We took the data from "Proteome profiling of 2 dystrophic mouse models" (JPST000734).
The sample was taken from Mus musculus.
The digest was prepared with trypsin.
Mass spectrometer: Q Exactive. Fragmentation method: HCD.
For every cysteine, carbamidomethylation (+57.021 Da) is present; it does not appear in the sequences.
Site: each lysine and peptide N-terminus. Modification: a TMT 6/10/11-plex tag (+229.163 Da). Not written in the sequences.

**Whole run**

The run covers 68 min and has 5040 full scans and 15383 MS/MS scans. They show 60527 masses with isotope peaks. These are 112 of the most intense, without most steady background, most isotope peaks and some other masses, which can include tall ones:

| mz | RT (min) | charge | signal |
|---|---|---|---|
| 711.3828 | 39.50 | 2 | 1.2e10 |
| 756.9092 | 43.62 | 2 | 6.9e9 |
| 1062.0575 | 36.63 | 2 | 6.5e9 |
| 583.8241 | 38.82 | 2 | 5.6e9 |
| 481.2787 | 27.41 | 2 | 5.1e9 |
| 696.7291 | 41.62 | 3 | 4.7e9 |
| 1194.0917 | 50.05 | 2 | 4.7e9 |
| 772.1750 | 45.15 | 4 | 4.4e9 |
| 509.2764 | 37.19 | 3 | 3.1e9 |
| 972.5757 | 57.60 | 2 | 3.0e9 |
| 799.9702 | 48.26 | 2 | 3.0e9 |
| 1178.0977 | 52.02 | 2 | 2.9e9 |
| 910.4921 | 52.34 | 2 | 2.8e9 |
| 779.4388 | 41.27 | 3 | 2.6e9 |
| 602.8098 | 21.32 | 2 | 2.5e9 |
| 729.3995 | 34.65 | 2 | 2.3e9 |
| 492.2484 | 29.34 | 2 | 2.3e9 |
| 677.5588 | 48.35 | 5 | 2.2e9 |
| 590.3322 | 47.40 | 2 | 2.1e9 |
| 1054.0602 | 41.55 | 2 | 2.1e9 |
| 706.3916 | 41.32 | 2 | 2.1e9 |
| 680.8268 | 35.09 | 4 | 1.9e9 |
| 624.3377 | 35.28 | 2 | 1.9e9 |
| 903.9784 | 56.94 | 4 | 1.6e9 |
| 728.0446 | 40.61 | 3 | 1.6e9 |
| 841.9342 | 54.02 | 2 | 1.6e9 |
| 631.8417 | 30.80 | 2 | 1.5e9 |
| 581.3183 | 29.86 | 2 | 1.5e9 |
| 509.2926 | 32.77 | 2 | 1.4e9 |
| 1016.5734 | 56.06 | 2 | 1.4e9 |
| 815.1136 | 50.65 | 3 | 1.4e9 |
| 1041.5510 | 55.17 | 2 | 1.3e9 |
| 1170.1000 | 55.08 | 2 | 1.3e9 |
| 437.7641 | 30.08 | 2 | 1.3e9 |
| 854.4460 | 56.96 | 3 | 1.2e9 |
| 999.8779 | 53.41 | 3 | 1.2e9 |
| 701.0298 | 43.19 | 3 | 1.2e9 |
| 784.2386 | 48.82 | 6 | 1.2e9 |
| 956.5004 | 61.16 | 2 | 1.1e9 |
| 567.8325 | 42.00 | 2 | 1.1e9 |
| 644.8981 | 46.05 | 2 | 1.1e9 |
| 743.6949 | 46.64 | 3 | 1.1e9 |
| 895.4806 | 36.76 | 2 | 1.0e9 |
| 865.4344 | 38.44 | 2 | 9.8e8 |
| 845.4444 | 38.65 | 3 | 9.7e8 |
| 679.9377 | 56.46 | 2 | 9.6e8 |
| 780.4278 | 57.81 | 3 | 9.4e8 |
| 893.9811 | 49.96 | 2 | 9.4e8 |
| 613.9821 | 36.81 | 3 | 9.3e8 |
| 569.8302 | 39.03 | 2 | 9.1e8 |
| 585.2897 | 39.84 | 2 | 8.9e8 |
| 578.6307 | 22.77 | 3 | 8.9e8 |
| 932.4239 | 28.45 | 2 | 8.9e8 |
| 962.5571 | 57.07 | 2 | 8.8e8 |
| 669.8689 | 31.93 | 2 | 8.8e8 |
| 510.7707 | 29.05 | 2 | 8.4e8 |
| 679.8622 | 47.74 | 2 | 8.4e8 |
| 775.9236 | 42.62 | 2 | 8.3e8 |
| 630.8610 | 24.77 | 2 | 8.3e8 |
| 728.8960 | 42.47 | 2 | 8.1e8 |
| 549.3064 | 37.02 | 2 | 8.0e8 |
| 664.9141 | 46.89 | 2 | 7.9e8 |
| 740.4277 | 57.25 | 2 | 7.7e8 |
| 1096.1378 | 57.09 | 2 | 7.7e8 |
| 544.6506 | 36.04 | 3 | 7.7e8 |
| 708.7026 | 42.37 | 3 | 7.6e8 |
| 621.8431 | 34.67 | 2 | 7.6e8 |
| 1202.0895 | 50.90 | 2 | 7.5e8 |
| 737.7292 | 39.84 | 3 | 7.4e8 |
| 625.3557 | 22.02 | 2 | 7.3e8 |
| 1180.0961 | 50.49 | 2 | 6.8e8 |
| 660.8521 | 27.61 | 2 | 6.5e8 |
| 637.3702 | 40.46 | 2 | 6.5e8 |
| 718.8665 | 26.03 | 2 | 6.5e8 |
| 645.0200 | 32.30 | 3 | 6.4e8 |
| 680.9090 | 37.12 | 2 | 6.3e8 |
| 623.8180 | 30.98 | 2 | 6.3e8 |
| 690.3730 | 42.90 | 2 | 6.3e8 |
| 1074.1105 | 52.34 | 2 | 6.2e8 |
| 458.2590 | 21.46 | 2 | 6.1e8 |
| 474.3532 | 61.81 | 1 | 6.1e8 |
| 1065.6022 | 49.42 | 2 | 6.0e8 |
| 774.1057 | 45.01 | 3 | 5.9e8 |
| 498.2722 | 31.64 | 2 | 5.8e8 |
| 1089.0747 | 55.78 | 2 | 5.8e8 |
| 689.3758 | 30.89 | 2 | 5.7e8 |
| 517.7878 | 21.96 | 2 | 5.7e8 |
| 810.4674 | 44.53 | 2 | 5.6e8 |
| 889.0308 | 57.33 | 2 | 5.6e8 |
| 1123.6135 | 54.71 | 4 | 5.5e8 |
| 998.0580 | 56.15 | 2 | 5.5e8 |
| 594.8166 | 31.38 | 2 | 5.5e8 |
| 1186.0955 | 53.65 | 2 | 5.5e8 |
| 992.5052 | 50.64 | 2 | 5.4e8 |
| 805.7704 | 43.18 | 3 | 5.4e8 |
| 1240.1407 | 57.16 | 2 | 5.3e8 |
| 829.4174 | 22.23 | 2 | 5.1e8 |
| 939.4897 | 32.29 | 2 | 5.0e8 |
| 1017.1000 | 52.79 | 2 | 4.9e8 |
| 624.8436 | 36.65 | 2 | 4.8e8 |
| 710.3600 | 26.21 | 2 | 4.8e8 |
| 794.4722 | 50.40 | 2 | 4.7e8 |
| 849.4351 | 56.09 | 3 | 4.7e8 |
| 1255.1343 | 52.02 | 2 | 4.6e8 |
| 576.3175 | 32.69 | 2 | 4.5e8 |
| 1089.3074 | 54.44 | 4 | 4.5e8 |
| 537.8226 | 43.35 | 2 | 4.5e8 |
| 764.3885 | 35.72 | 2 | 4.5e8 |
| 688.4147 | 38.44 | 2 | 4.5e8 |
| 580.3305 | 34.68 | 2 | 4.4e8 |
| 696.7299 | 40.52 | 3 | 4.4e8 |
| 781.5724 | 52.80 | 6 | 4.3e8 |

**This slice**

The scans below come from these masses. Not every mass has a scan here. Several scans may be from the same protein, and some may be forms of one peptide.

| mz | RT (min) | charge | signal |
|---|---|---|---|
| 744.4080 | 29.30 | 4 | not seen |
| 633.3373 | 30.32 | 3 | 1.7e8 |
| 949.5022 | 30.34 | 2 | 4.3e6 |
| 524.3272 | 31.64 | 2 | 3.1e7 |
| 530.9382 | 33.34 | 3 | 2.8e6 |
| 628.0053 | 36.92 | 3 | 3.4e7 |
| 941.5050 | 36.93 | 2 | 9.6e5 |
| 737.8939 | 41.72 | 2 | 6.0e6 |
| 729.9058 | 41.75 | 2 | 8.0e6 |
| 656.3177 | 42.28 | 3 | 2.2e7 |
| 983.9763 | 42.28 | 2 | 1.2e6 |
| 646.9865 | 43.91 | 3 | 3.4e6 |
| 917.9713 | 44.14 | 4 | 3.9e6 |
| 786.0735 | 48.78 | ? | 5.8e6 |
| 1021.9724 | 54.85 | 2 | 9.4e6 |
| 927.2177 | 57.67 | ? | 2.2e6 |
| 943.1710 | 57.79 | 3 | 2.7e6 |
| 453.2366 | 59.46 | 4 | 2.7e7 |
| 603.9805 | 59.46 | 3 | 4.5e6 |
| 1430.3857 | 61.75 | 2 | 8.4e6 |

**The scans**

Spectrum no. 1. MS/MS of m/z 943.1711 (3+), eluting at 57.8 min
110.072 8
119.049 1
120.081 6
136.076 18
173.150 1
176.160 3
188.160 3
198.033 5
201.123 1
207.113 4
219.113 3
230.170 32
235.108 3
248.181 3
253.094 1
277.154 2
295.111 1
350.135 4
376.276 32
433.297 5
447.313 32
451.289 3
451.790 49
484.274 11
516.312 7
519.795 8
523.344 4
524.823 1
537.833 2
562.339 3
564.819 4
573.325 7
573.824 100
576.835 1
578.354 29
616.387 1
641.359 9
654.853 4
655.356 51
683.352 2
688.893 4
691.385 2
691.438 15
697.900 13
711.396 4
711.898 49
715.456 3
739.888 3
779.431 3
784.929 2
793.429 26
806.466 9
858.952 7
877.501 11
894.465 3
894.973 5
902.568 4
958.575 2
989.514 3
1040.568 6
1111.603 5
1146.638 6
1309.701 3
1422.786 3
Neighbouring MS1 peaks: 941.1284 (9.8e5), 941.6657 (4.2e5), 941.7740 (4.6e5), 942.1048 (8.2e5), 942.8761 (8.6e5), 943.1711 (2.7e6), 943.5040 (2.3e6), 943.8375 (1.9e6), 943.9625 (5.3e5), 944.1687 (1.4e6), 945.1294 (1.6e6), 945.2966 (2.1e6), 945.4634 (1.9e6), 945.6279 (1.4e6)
What it could be:
1. SKLDEDYLYMAYADIMAK 99%
Ion assignments:
m/z 573.824: b6(2+)
m/z 655.356: b7(2+)
m/z 711.898: b8(2+)
m/z 451.790: b4(2+)
m/z 447.313: y2
m/z 376.276: y1
m/z 230.170: tag ion
m/z 578.354: y3
m/z 793.429: b9(2+)
m/z 136.076: Y immonium
m/z 691.438: y4
m/z 877.501: y6
m/z 806.466: y5
m/z 858.952: b10(2+)
m/z 516.312: b5(2+)
m/z 1040.568: y7
m/z 1146.638: b6
m/z 894.973: b11(2+) iso1
m/z 1111.603: y8
m/z 207.113: AY-28 internal
m/z 350.135: YAD internal
m/z 902.568: b4
m/z 564.819: b6-18(2+)
m/z 894.465: b11(2+)
m/z 235.108: AY internal
m/z 1309.701: b7
m/z 1422.786: b8
m/z 277.154: YL internal
m/z 295.111: YM internal

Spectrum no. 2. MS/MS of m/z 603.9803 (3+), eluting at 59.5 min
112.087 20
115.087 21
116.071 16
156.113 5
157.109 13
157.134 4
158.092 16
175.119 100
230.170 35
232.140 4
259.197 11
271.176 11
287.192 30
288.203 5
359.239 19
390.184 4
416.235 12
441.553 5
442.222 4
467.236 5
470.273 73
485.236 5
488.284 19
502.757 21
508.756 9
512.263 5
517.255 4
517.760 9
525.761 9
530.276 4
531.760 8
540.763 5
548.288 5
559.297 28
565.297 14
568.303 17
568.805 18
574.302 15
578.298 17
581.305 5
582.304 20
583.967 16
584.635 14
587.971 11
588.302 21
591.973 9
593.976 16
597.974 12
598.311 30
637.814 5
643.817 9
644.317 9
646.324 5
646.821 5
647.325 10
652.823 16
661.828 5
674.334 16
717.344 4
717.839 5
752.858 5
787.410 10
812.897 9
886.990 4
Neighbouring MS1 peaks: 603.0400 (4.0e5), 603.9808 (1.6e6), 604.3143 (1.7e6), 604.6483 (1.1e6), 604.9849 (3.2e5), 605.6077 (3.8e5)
What it could be:
1. GEGGSGLLAAIEEAIR plus a calcium ion in place of two protons (+37.947 Da), site not determined 90%
Ion assignments:
m/z 175.119: y1
m/z 470.273: y4-18
m/z 230.170: tag ion
m/z 287.192: b1
m/z 598.311: prec-17(3+)
m/z 112.087: R-17 immonium
m/z 359.239: y3
m/z 488.284: y4
m/z 568.805: y10(2+)
m/z 158.092: y1-17
m/z 674.334: b6
m/z 157.109: y1-18
m/z 416.235: b2
m/z 597.974: prec-18(3+)
m/z 259.197: a1
m/z 271.176: y2-17
m/z 787.410: b7
m/z 288.203: y2
m/z 512.263: y9(2+)
m/z 530.276: b4

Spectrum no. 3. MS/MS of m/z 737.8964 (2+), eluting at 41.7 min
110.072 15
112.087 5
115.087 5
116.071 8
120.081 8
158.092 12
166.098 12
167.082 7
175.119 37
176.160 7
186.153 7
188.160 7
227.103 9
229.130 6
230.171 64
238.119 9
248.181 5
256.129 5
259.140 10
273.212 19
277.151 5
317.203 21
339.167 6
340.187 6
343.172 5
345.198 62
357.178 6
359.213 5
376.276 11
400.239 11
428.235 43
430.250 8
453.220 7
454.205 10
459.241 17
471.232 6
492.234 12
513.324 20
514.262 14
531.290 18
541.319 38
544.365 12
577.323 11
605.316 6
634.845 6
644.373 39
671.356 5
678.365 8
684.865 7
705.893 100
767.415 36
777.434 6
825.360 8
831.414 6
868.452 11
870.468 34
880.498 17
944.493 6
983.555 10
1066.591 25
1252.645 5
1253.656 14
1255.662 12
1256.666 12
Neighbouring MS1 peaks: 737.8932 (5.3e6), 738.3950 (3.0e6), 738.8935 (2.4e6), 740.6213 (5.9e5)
What it could be:
1. DM(ox)LPELPSATR 98%
Ion assignments:
m/z 705.893: prec-64(2+)
m/z 230.171: tag ion
m/z 345.198: b1
m/z 428.235: b2-64
m/z 644.373: y6
m/z 541.319: b3-64
m/z 175.119: y1
m/z 767.415: b5-64
m/z 870.468: y8
m/z 1066.591: y10-64
m/z 317.203: a1
m/z 531.290: y5
m/z 880.498: b6-64
m/z 514.262: y5-17
m/z 492.234: b2
m/z 158.092: y1-17
m/z 577.323: a3
m/z 259.140: y2-17
m/z 983.555: y9
m/z 238.119: PSA-18 internal
m/z 357.178: PSAT internal
m/z 831.414: b5
m/z 605.316: b3
m/z 340.187: LPE internal
m/z 944.493: b6
m/z 256.129: PSA internal
m/z 112.087: R-17 immonium

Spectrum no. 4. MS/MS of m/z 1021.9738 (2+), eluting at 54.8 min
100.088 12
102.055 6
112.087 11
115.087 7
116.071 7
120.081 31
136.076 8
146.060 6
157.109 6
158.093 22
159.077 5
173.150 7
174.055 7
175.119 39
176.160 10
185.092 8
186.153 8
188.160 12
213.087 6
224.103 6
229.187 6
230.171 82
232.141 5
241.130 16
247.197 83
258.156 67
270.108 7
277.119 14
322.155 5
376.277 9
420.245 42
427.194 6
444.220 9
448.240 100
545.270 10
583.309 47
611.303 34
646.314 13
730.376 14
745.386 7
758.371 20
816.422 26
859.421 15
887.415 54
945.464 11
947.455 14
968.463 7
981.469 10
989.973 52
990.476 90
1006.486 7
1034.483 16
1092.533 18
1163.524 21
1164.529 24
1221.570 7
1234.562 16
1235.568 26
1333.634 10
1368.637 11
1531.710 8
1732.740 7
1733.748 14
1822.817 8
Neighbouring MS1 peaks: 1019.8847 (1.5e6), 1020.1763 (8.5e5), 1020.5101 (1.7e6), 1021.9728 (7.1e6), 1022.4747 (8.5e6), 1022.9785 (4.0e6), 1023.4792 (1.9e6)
What it could be:
1. W(diox)YFEFEAVTTGEM(ox)R 90%
Ion assignments:
m/z 448.240: b1
m/z 990.476: prec-64(2+) iso1
m/z 230.171: tag ion
m/z 258.156: y2-64
m/z 887.415: b4
m/z 989.973: prec-64(2+)
m/z 583.309: a2
m/z 420.245: a1
m/z 175.119: y1
m/z 611.303: b2
m/z 120.081: F immonium
m/z 816.422: y8-64
m/z 1164.529: b6 iso1
m/z 158.093: y1-17
m/z 1163.524: b6
m/z 758.371: b3
m/z 1092.533: y10-64
m/z 1034.483: b5
m/z 1234.562: b7
m/z 859.421: a4
m/z 730.376: a3
m/z 646.314: y6-64
m/z 945.464: y9-64
m/z 1368.637: y12-64
m/z 112.087: R-17 immonium
m/z 1333.634: b8
m/z 545.270: y5-64
m/z 444.220: y4-64
m/z 1531.710: y13-64
m/z 136.076: Y immonium
m/z 1006.486: a5
m/z 1221.570: y11-64
m/z 745.386: y7-64
m/z 157.109: y1-18
m/z 102.055: E immonium
m/z 322.155: y2

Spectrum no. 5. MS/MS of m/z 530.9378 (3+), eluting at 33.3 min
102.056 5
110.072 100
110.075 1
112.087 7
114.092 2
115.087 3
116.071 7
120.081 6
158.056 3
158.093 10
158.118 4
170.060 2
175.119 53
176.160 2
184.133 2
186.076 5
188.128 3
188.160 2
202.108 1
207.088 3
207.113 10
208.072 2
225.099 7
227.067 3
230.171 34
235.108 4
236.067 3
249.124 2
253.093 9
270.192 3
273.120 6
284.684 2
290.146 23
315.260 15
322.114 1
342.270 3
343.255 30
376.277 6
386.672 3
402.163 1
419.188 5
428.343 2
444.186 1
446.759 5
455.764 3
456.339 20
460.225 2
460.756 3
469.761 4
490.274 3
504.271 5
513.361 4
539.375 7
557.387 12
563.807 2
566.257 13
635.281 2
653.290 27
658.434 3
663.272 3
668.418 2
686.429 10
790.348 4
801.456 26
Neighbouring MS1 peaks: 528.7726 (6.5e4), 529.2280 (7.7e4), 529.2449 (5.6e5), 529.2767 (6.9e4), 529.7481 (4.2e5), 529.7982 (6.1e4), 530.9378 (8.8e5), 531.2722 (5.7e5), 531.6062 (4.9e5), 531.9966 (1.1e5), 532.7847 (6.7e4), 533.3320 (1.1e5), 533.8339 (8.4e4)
What it could be:
1. ILTEDHSFEDR 99%
Ion assignments:
m/z 110.072: H immonium
m/z 175.119: y1
m/z 230.171: tag ion
m/z 343.255: b1
m/z 653.290: y5
m/z 801.456: b5
m/z 290.146: y2
m/z 456.339: b2
m/z 315.260: a1
m/z 566.257: y4
m/z 557.387: b3
m/z 686.429: b4
m/z 158.093: y1-17
m/z 207.113: SF-28 internal
m/z 253.093: DH internal
m/z 539.375: b3-18
m/z 225.099: HS internal
m/z 112.087: R-17 immonium
m/z 273.120: y2-17
m/z 120.081: F immonium
m/z 504.271: b7-18(2+)
m/z 102.056: E immonium
m/z 419.188: y3
m/z 469.761: b6(2+)
m/z 790.348: y6
m/z 235.108: SF internal
m/z 207.088: HS-18 internal
m/z 460.756: b6-18(2+)
m/z 658.434: a4
m/z 386.672: y6-18(2+)
m/z 428.343: a2
m/z 635.281: y5-18
m/z 668.418: b4-18
m/z 402.163: y3-17
m/z 444.186: y7-18(2+)

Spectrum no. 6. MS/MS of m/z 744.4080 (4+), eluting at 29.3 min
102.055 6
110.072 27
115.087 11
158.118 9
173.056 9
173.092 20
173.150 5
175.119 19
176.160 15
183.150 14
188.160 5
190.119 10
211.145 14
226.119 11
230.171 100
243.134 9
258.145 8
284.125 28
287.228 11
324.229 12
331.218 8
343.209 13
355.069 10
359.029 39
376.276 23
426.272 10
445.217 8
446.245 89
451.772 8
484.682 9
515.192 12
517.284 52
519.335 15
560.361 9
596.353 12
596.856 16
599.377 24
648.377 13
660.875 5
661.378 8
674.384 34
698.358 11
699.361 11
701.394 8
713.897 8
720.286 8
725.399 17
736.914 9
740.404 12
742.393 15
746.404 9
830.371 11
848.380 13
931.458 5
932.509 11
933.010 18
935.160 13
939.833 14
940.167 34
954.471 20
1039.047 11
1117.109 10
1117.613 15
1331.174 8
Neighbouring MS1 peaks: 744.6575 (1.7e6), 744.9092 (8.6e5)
What it could be:
1. TDAPQPDVKDEEGKEEE(me)K 90%
Ion assignments:
m/z 230.171: tag ion
m/z 446.245: b2
m/z 517.284: b3
m/z 674.384: y11(3+)
m/z 284.125: DAP internal
m/z 376.276: y1
m/z 954.471: b7
m/z 725.399: y8(2+)
m/z 596.856: y6(2+) iso1
m/z 742.393: b5
m/z 1117.613: y13(2+) iso1
m/z 519.335: y2
m/z 648.377: y3
m/z 596.353: y6(2+)
m/z 1117.109: y13(2+)
m/z 331.218: b1
m/z 102.055: E immonium
m/z 660.875: y7(2+)

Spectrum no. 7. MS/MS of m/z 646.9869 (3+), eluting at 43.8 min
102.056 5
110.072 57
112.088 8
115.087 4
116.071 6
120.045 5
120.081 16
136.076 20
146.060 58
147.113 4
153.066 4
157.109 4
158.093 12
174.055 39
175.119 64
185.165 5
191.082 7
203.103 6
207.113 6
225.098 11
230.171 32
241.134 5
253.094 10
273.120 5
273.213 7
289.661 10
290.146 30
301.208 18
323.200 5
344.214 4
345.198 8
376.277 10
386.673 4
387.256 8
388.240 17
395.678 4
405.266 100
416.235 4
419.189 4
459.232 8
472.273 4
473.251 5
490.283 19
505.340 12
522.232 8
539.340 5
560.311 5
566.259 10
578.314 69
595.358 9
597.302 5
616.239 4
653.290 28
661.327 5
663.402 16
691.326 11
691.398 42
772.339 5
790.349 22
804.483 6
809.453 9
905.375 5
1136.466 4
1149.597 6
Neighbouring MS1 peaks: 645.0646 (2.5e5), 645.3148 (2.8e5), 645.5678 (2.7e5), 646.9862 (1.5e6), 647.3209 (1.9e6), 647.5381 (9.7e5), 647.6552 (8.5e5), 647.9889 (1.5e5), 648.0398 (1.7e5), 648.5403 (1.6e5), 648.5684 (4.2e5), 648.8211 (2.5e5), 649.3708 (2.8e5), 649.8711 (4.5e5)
Relative to scan 5, the neutral mass is about 348.15 Da heavier. Shared peaks include that scan's y1, y2, y3, y4, y5 and y6. Moved by the same mass: that scan's b1 to 691.398 (b4 here), b2 to 804.483 (b5 here), b5 to 1149.597 (b8 here).
What it could be:
1. ASW(kyn)ILTEDHSFEDR 90%
Ion assignments:
m/z 578.314: b3
m/z 175.119: y1
m/z 110.072: H immonium
m/z 691.398: b4
m/z 230.171: tag ion
m/z 290.146: y2
m/z 653.290: y5
m/z 790.349: y6
m/z 301.208: b1
m/z 388.240: b2
m/z 663.402: a4
m/z 120.081: F immonium
m/z 158.093: y1-17
m/z 225.098: HS internal
m/z 253.094: DH internal
m/z 566.259: y4
m/z 112.088: R-17 immonium
m/z 273.213: a1
m/z 804.483: b5
m/z 1149.597: b8
m/z 273.120: y2-17
m/z 102.056: E immonium
m/z 905.375: y7
m/z 772.339: y6-18
m/z 419.189: y3
m/z 157.109: y1-18
m/z 386.673: y6-18(2+)
m/z 395.678: y6(2+)

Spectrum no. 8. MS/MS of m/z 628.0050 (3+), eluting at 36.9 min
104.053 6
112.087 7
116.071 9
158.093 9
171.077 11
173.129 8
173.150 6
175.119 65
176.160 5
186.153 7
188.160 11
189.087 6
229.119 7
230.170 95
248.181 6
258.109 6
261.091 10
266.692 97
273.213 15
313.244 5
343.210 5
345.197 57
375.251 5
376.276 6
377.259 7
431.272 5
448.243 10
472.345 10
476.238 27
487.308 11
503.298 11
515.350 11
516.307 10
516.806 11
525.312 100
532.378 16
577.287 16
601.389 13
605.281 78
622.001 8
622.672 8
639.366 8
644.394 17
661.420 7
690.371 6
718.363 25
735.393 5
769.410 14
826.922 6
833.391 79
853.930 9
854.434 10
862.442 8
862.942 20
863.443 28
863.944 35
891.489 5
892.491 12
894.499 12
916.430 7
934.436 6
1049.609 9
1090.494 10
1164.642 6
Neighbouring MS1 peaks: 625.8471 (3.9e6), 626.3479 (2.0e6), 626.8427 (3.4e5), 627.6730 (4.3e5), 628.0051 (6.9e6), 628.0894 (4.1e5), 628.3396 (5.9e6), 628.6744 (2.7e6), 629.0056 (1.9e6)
What it could be:
1. DMELDTSSIEKR 99%
Ion assignments:
m/z 525.312: y7(2+)
m/z 266.692: y2(2+)
m/z 230.170: tag ion
m/z 833.391: b5
m/z 605.281: b3
m/z 175.119: y1
m/z 345.197: b1
m/z 476.238: b2
m/z 718.363: b4
m/z 644.394: y3-17
m/z 577.287: a3
m/z 532.378: y2
m/z 769.410: y11(2+)
m/z 487.308: EK internal
m/z 515.350: y2-17
m/z 171.077: TS-18 internal
m/z 516.806: y7-18(2+) iso1
m/z 261.091: ME internal
m/z 516.307: y7-18(2+)
m/z 1090.494: b8-18
m/z 448.243: a2
m/z 158.093: y1-17
m/z 1049.609: y7
m/z 622.001: prec-18(3+)
m/z 639.366: y9(2+)
m/z 661.420: y3
m/z 229.119: LD internal
m/z 112.087: R-17 immonium
m/z 916.430: b6-18
m/z 189.087: TS internal
m/z 690.371: a4
m/z 1164.642: y8
m/z 934.436: b6
m/z 104.053: M immonium
m/z 431.272: y5(2+)

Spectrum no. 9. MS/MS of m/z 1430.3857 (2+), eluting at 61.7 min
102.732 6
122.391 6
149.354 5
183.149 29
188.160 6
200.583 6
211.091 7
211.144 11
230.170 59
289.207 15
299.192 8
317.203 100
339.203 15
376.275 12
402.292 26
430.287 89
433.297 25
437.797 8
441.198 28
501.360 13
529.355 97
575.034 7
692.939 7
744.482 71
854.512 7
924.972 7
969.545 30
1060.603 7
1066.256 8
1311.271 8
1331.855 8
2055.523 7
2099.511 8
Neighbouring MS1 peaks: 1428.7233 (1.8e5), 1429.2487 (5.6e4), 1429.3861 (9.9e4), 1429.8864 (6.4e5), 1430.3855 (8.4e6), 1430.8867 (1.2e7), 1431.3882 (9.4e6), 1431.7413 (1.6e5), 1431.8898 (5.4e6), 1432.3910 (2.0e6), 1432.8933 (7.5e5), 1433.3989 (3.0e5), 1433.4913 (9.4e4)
What it could be:
1. SLVPLDDLVGIISLPLQIPTLGK 90%
Ion assignments:
m/z 317.203: b1
m/z 529.355: b3
m/z 430.287: b2
m/z 744.482: y5
m/z 230.170: tag ion
m/z 969.545: b7
m/z 183.149: PL-28 internal
m/z 441.198: PLDD internal
m/z 402.292: a2
m/z 433.297: y2
m/z 339.203: PLQ internal
m/z 289.207: a1
m/z 501.360: a3
m/z 376.275: y1
m/z 211.144: PL internal
m/z 854.512: b6

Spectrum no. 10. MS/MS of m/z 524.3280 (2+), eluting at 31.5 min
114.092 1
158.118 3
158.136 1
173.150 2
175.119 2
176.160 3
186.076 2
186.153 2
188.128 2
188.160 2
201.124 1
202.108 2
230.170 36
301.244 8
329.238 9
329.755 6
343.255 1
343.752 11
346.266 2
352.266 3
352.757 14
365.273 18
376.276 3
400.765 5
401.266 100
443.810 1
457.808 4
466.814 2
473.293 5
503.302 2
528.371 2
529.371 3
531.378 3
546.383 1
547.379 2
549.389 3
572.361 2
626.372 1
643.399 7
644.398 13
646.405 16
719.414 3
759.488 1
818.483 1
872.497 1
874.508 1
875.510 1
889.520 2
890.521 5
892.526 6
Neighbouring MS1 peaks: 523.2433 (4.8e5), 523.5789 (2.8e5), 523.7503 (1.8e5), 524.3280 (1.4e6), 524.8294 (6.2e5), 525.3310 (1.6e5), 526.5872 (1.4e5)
What it could be:
1. VFGLNLR 35%
Ion assignments:
m/z 230.170: tag ion
m/z 646.405: b4
m/z 329.238: b1
m/z 301.244: a1
m/z 719.414: y6
m/z 572.361: y5
m/z 175.119: y1

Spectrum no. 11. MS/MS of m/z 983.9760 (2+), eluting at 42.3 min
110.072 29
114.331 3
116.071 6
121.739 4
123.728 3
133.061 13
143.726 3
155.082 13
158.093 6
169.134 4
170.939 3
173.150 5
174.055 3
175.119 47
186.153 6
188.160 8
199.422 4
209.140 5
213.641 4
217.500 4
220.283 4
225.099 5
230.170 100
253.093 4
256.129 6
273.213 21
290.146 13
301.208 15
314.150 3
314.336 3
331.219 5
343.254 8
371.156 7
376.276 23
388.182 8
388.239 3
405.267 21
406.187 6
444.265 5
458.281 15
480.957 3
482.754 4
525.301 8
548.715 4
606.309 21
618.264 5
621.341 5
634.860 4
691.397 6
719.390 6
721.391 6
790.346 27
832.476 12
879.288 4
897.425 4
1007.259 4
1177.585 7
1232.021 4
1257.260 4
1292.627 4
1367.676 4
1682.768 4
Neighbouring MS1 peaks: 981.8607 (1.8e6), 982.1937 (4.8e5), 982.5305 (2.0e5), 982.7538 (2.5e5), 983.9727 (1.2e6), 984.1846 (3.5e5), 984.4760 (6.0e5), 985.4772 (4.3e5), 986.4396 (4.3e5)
Relative to scan 7, this peptide measures about 28.00 Da heavier. The peaks in common include scan 7's b1, b2, y1, y2 and y6. Shifted by that mass: that scan's b3 to 606.309, b4 to 719.390, b5 to 832.476, b8 to 1177.585.
What it could be:
1. ASW(diox)ILTEDHSFEDR 90%
Ion assignments:
m/z 230.170: tag ion
m/z 175.119: y1
m/z 110.072: H immonium
m/z 790.346: y6
m/z 273.213: a1
m/z 606.309: b3
m/z 301.208: b1
m/z 290.146: y2
m/z 832.476: b5
m/z 1177.585: b8
m/z 158.093: y1-17
m/z 691.397: a4
m/z 719.390: b4
m/z 388.239: b2

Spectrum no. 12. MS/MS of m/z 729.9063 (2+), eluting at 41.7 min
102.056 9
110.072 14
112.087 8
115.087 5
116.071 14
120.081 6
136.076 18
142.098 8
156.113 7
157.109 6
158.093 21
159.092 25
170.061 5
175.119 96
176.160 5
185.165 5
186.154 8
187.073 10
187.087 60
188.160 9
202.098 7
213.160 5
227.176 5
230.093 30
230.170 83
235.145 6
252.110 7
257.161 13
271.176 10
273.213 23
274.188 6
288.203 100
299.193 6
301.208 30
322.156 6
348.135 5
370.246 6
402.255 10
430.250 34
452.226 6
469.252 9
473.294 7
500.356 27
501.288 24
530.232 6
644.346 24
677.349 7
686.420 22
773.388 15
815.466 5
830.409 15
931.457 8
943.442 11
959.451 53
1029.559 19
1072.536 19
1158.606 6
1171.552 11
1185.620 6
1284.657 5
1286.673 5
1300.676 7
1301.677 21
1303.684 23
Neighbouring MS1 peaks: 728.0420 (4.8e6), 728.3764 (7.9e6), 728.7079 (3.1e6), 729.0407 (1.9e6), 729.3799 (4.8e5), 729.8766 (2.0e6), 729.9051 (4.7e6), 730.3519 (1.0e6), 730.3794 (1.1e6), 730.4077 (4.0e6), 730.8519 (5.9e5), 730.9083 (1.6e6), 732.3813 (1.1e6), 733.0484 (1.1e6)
What it could be:
1. AEAE(me)EGELLVR 90%
Ion assignments:
m/z 175.119: y1
m/z 230.170: tag ion
m/z 959.451: b7
m/z 430.250: b2
m/z 301.208: b1
m/z 500.356: y4
m/z 644.346: b4
m/z 501.288: b3
m/z 273.213: a1
m/z 686.420: y6
m/z 158.093: y1-17
m/z 1029.559: y9
m/z 1072.536: b8
m/z 773.388: b5
m/z 830.409: b6
m/z 257.161: y2-17
m/z 402.255: a2
m/z 187.073: EG internal
m/z 102.056: E immonium
m/z 112.087: R-17 immonium
m/z 931.457: a7
m/z 473.294: a3
m/z 1185.620: b9
m/z 157.109: y1-18
m/z 370.246: y3-17
m/z 274.188: y2
m/z 1158.606: y10
m/z 213.160: LV internal
m/z 815.466: y7
m/z 185.165: LV-28 internal
m/z 227.176: LL internal

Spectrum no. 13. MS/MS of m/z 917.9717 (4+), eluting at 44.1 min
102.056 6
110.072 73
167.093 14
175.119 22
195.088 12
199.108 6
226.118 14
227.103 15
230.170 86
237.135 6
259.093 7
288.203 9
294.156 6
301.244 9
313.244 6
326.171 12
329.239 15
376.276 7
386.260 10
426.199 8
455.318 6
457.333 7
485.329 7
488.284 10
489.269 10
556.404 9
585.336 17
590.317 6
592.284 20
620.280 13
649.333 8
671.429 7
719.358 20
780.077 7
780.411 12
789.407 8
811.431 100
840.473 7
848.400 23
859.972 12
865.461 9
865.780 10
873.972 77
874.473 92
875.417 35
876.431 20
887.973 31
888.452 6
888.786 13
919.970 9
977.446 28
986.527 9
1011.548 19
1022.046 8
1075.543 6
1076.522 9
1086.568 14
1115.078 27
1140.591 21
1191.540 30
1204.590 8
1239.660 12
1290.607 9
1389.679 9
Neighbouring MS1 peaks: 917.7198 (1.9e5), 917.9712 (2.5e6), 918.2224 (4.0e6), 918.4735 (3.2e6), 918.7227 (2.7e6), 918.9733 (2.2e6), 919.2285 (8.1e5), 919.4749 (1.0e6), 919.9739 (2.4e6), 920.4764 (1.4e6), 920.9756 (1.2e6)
What it could be:
1. VCTEEEVDVVKPQAEGHVESIPEVVM(ox)ER 99%
Ion assignments:
m/z 811.431: y7-64
m/z 874.473: b11(2+) iso1
m/z 230.170: tag ion
m/z 873.972: b11(2+)
m/z 110.072: H immonium
m/z 1191.540: b8
m/z 977.446: b6
m/z 1115.078: b16(2+)
m/z 848.400: b5
m/z 175.119: y1
m/z 1140.591: y18(2+)
m/z 719.358: b4
m/z 1011.548: y9-64
m/z 585.336: y5-64
m/z 329.239: b1
m/z 227.103: PE internal
m/z 1086.568: b15(2+)
m/z 167.093: GH-28 internal
m/z 226.118: PQ internal
m/z 620.280: PQAEGH internal
m/z 326.171: PEV internal
m/z 1239.660: y20(2+)
m/z 195.088: GH internal
m/z 489.269: b2
m/z 1290.607: b9
m/z 986.527: b13(2+)
m/z 301.244: a1
m/z 1389.679: b10
m/z 556.404: VVK internal
m/z 1076.522: b7
m/z 649.333: y5
m/z 426.199: PQAE internal
m/z 789.407: b17(3+)
m/z 1022.046: b14(2+)
m/z 1204.590: y10
m/z 457.333: VK internal
m/z 671.429: DVVK internal
m/z 259.093: EE internal
m/z 199.108: PE-28 internal
m/z 102.056: E immonium
m/z 237.135: HV internal
m/z 1075.543: y9
m/z 294.156: GHV internal
m/z 455.318: KP internal
m/z 590.317: b3

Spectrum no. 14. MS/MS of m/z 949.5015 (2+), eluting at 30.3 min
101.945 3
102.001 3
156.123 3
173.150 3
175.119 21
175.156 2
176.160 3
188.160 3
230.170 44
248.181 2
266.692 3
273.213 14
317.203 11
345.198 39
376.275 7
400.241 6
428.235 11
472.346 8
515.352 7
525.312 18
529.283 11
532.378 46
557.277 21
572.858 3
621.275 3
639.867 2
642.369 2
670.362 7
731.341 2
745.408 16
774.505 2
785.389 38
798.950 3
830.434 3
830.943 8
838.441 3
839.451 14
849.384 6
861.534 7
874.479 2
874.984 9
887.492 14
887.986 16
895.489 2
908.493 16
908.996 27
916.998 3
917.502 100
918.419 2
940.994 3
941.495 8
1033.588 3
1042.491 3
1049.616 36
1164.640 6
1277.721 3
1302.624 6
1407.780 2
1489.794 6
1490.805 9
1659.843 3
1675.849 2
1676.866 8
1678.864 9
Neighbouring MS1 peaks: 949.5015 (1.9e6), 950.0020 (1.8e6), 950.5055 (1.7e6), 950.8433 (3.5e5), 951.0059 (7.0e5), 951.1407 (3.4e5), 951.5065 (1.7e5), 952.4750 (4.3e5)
Compared with scan 8, this peptide measures about 16.00 Da heavier. The peaks in common include scan 8's b1, y1, y2, y7, y7(2+) and y8. Shifted by that mass: scan 8's b3 to 621.275, b5 to 849.384.
What it could be:
1. DM(ox)ELDTSSIEKR 99%
Ion assignments:
m/z 917.502: prec-64(2+)
m/z 532.378: y2
m/z 230.170: tag ion
m/z 345.198: b1
m/z 785.389: b5-64
m/z 1049.616: y7
m/z 175.119: y1
m/z 557.277: b3-64
m/z 525.312: y7(2+)
m/z 428.235: b2-64
m/z 317.203: a1
m/z 670.362: b4-64
m/z 515.352: y2-17
m/z 861.534: y5
m/z 1164.640: y8
m/z 1302.624: b10-64
m/z 849.384: b5
m/z 940.994: prec-17(2+)
m/z 621.275: b3
m/z 1277.721: y9
m/z 774.505: y4

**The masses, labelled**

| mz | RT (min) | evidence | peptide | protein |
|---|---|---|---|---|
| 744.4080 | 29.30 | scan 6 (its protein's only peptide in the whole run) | TDAPQPDVKDEEGKEEE(me)K | Canx (rests on one peptide) |
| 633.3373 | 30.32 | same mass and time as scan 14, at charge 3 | DM(ox)ELDTSSIEKR | Ryr1 |
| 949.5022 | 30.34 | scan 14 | DM(ox)ELDTSSIEKR | Ryr1 |
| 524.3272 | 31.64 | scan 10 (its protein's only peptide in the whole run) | VFGLNLR (only a guess) | Magee2, if the peptide is right (rests on one peptide) |
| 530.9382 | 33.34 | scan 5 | ILTEDHSFEDR | Ryr1 |
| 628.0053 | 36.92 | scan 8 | DMELDTSSIEKR | Ryr1 |
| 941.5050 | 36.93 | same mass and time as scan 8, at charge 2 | DMELDTSSIEKR | Ryr1 |
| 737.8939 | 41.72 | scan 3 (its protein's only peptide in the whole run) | DM(ox)LPELPSATR | Gatb (rests on one peptide) |
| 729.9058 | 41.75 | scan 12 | AEAE(me)EGELLVR | Ryr1 |
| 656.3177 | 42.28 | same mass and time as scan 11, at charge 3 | ASW(diox)ILTEDHSFEDR | Ryr1 |
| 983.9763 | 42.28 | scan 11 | ASW(diox)ILTEDHSFEDR | Ryr1 |
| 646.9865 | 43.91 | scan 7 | ASW(kyn)ILTEDHSFEDR | Ryr1 |
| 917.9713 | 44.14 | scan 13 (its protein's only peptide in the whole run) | VCTEEEVDVVKPQAEGHVESIPEVVM(ox)ER | Myo18b (rests on one peptide) |
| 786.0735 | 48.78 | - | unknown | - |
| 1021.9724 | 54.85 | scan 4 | W(diox)YFEFEAVTTGEM(ox)R | Ryr1 |
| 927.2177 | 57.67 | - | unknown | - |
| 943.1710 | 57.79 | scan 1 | SKLDEDYLYMAYADIMAK | Ryr1 |
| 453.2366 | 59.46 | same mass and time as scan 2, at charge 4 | GEGGSGLLAAIEEAIR + a calcium ion in place of two protons (+37.947 Da) (site open) | Ryr1 |
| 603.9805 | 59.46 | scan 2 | GEGGSGLLAAIEEAIR, carrying a calcium ion in place of two protons (+37.947 Da) at an undetermined site | Ryr1 |
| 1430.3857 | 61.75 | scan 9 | SLVPLDDLVGIISLPLQIPTLGK | Ryr1 |

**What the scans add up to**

- Scans 1, 2, 4, 5, 7, 8, 9, 11, 12 and 14: 8 peptides of Ryanodine receptor 1 (Ryr1, E9PZQ0). These scans cover residues 1089-1102, 2371-2386, 2460-2482, 2944-2955, 3386-3396, 3660-3673 and 3715-3732 of its 5035 residues.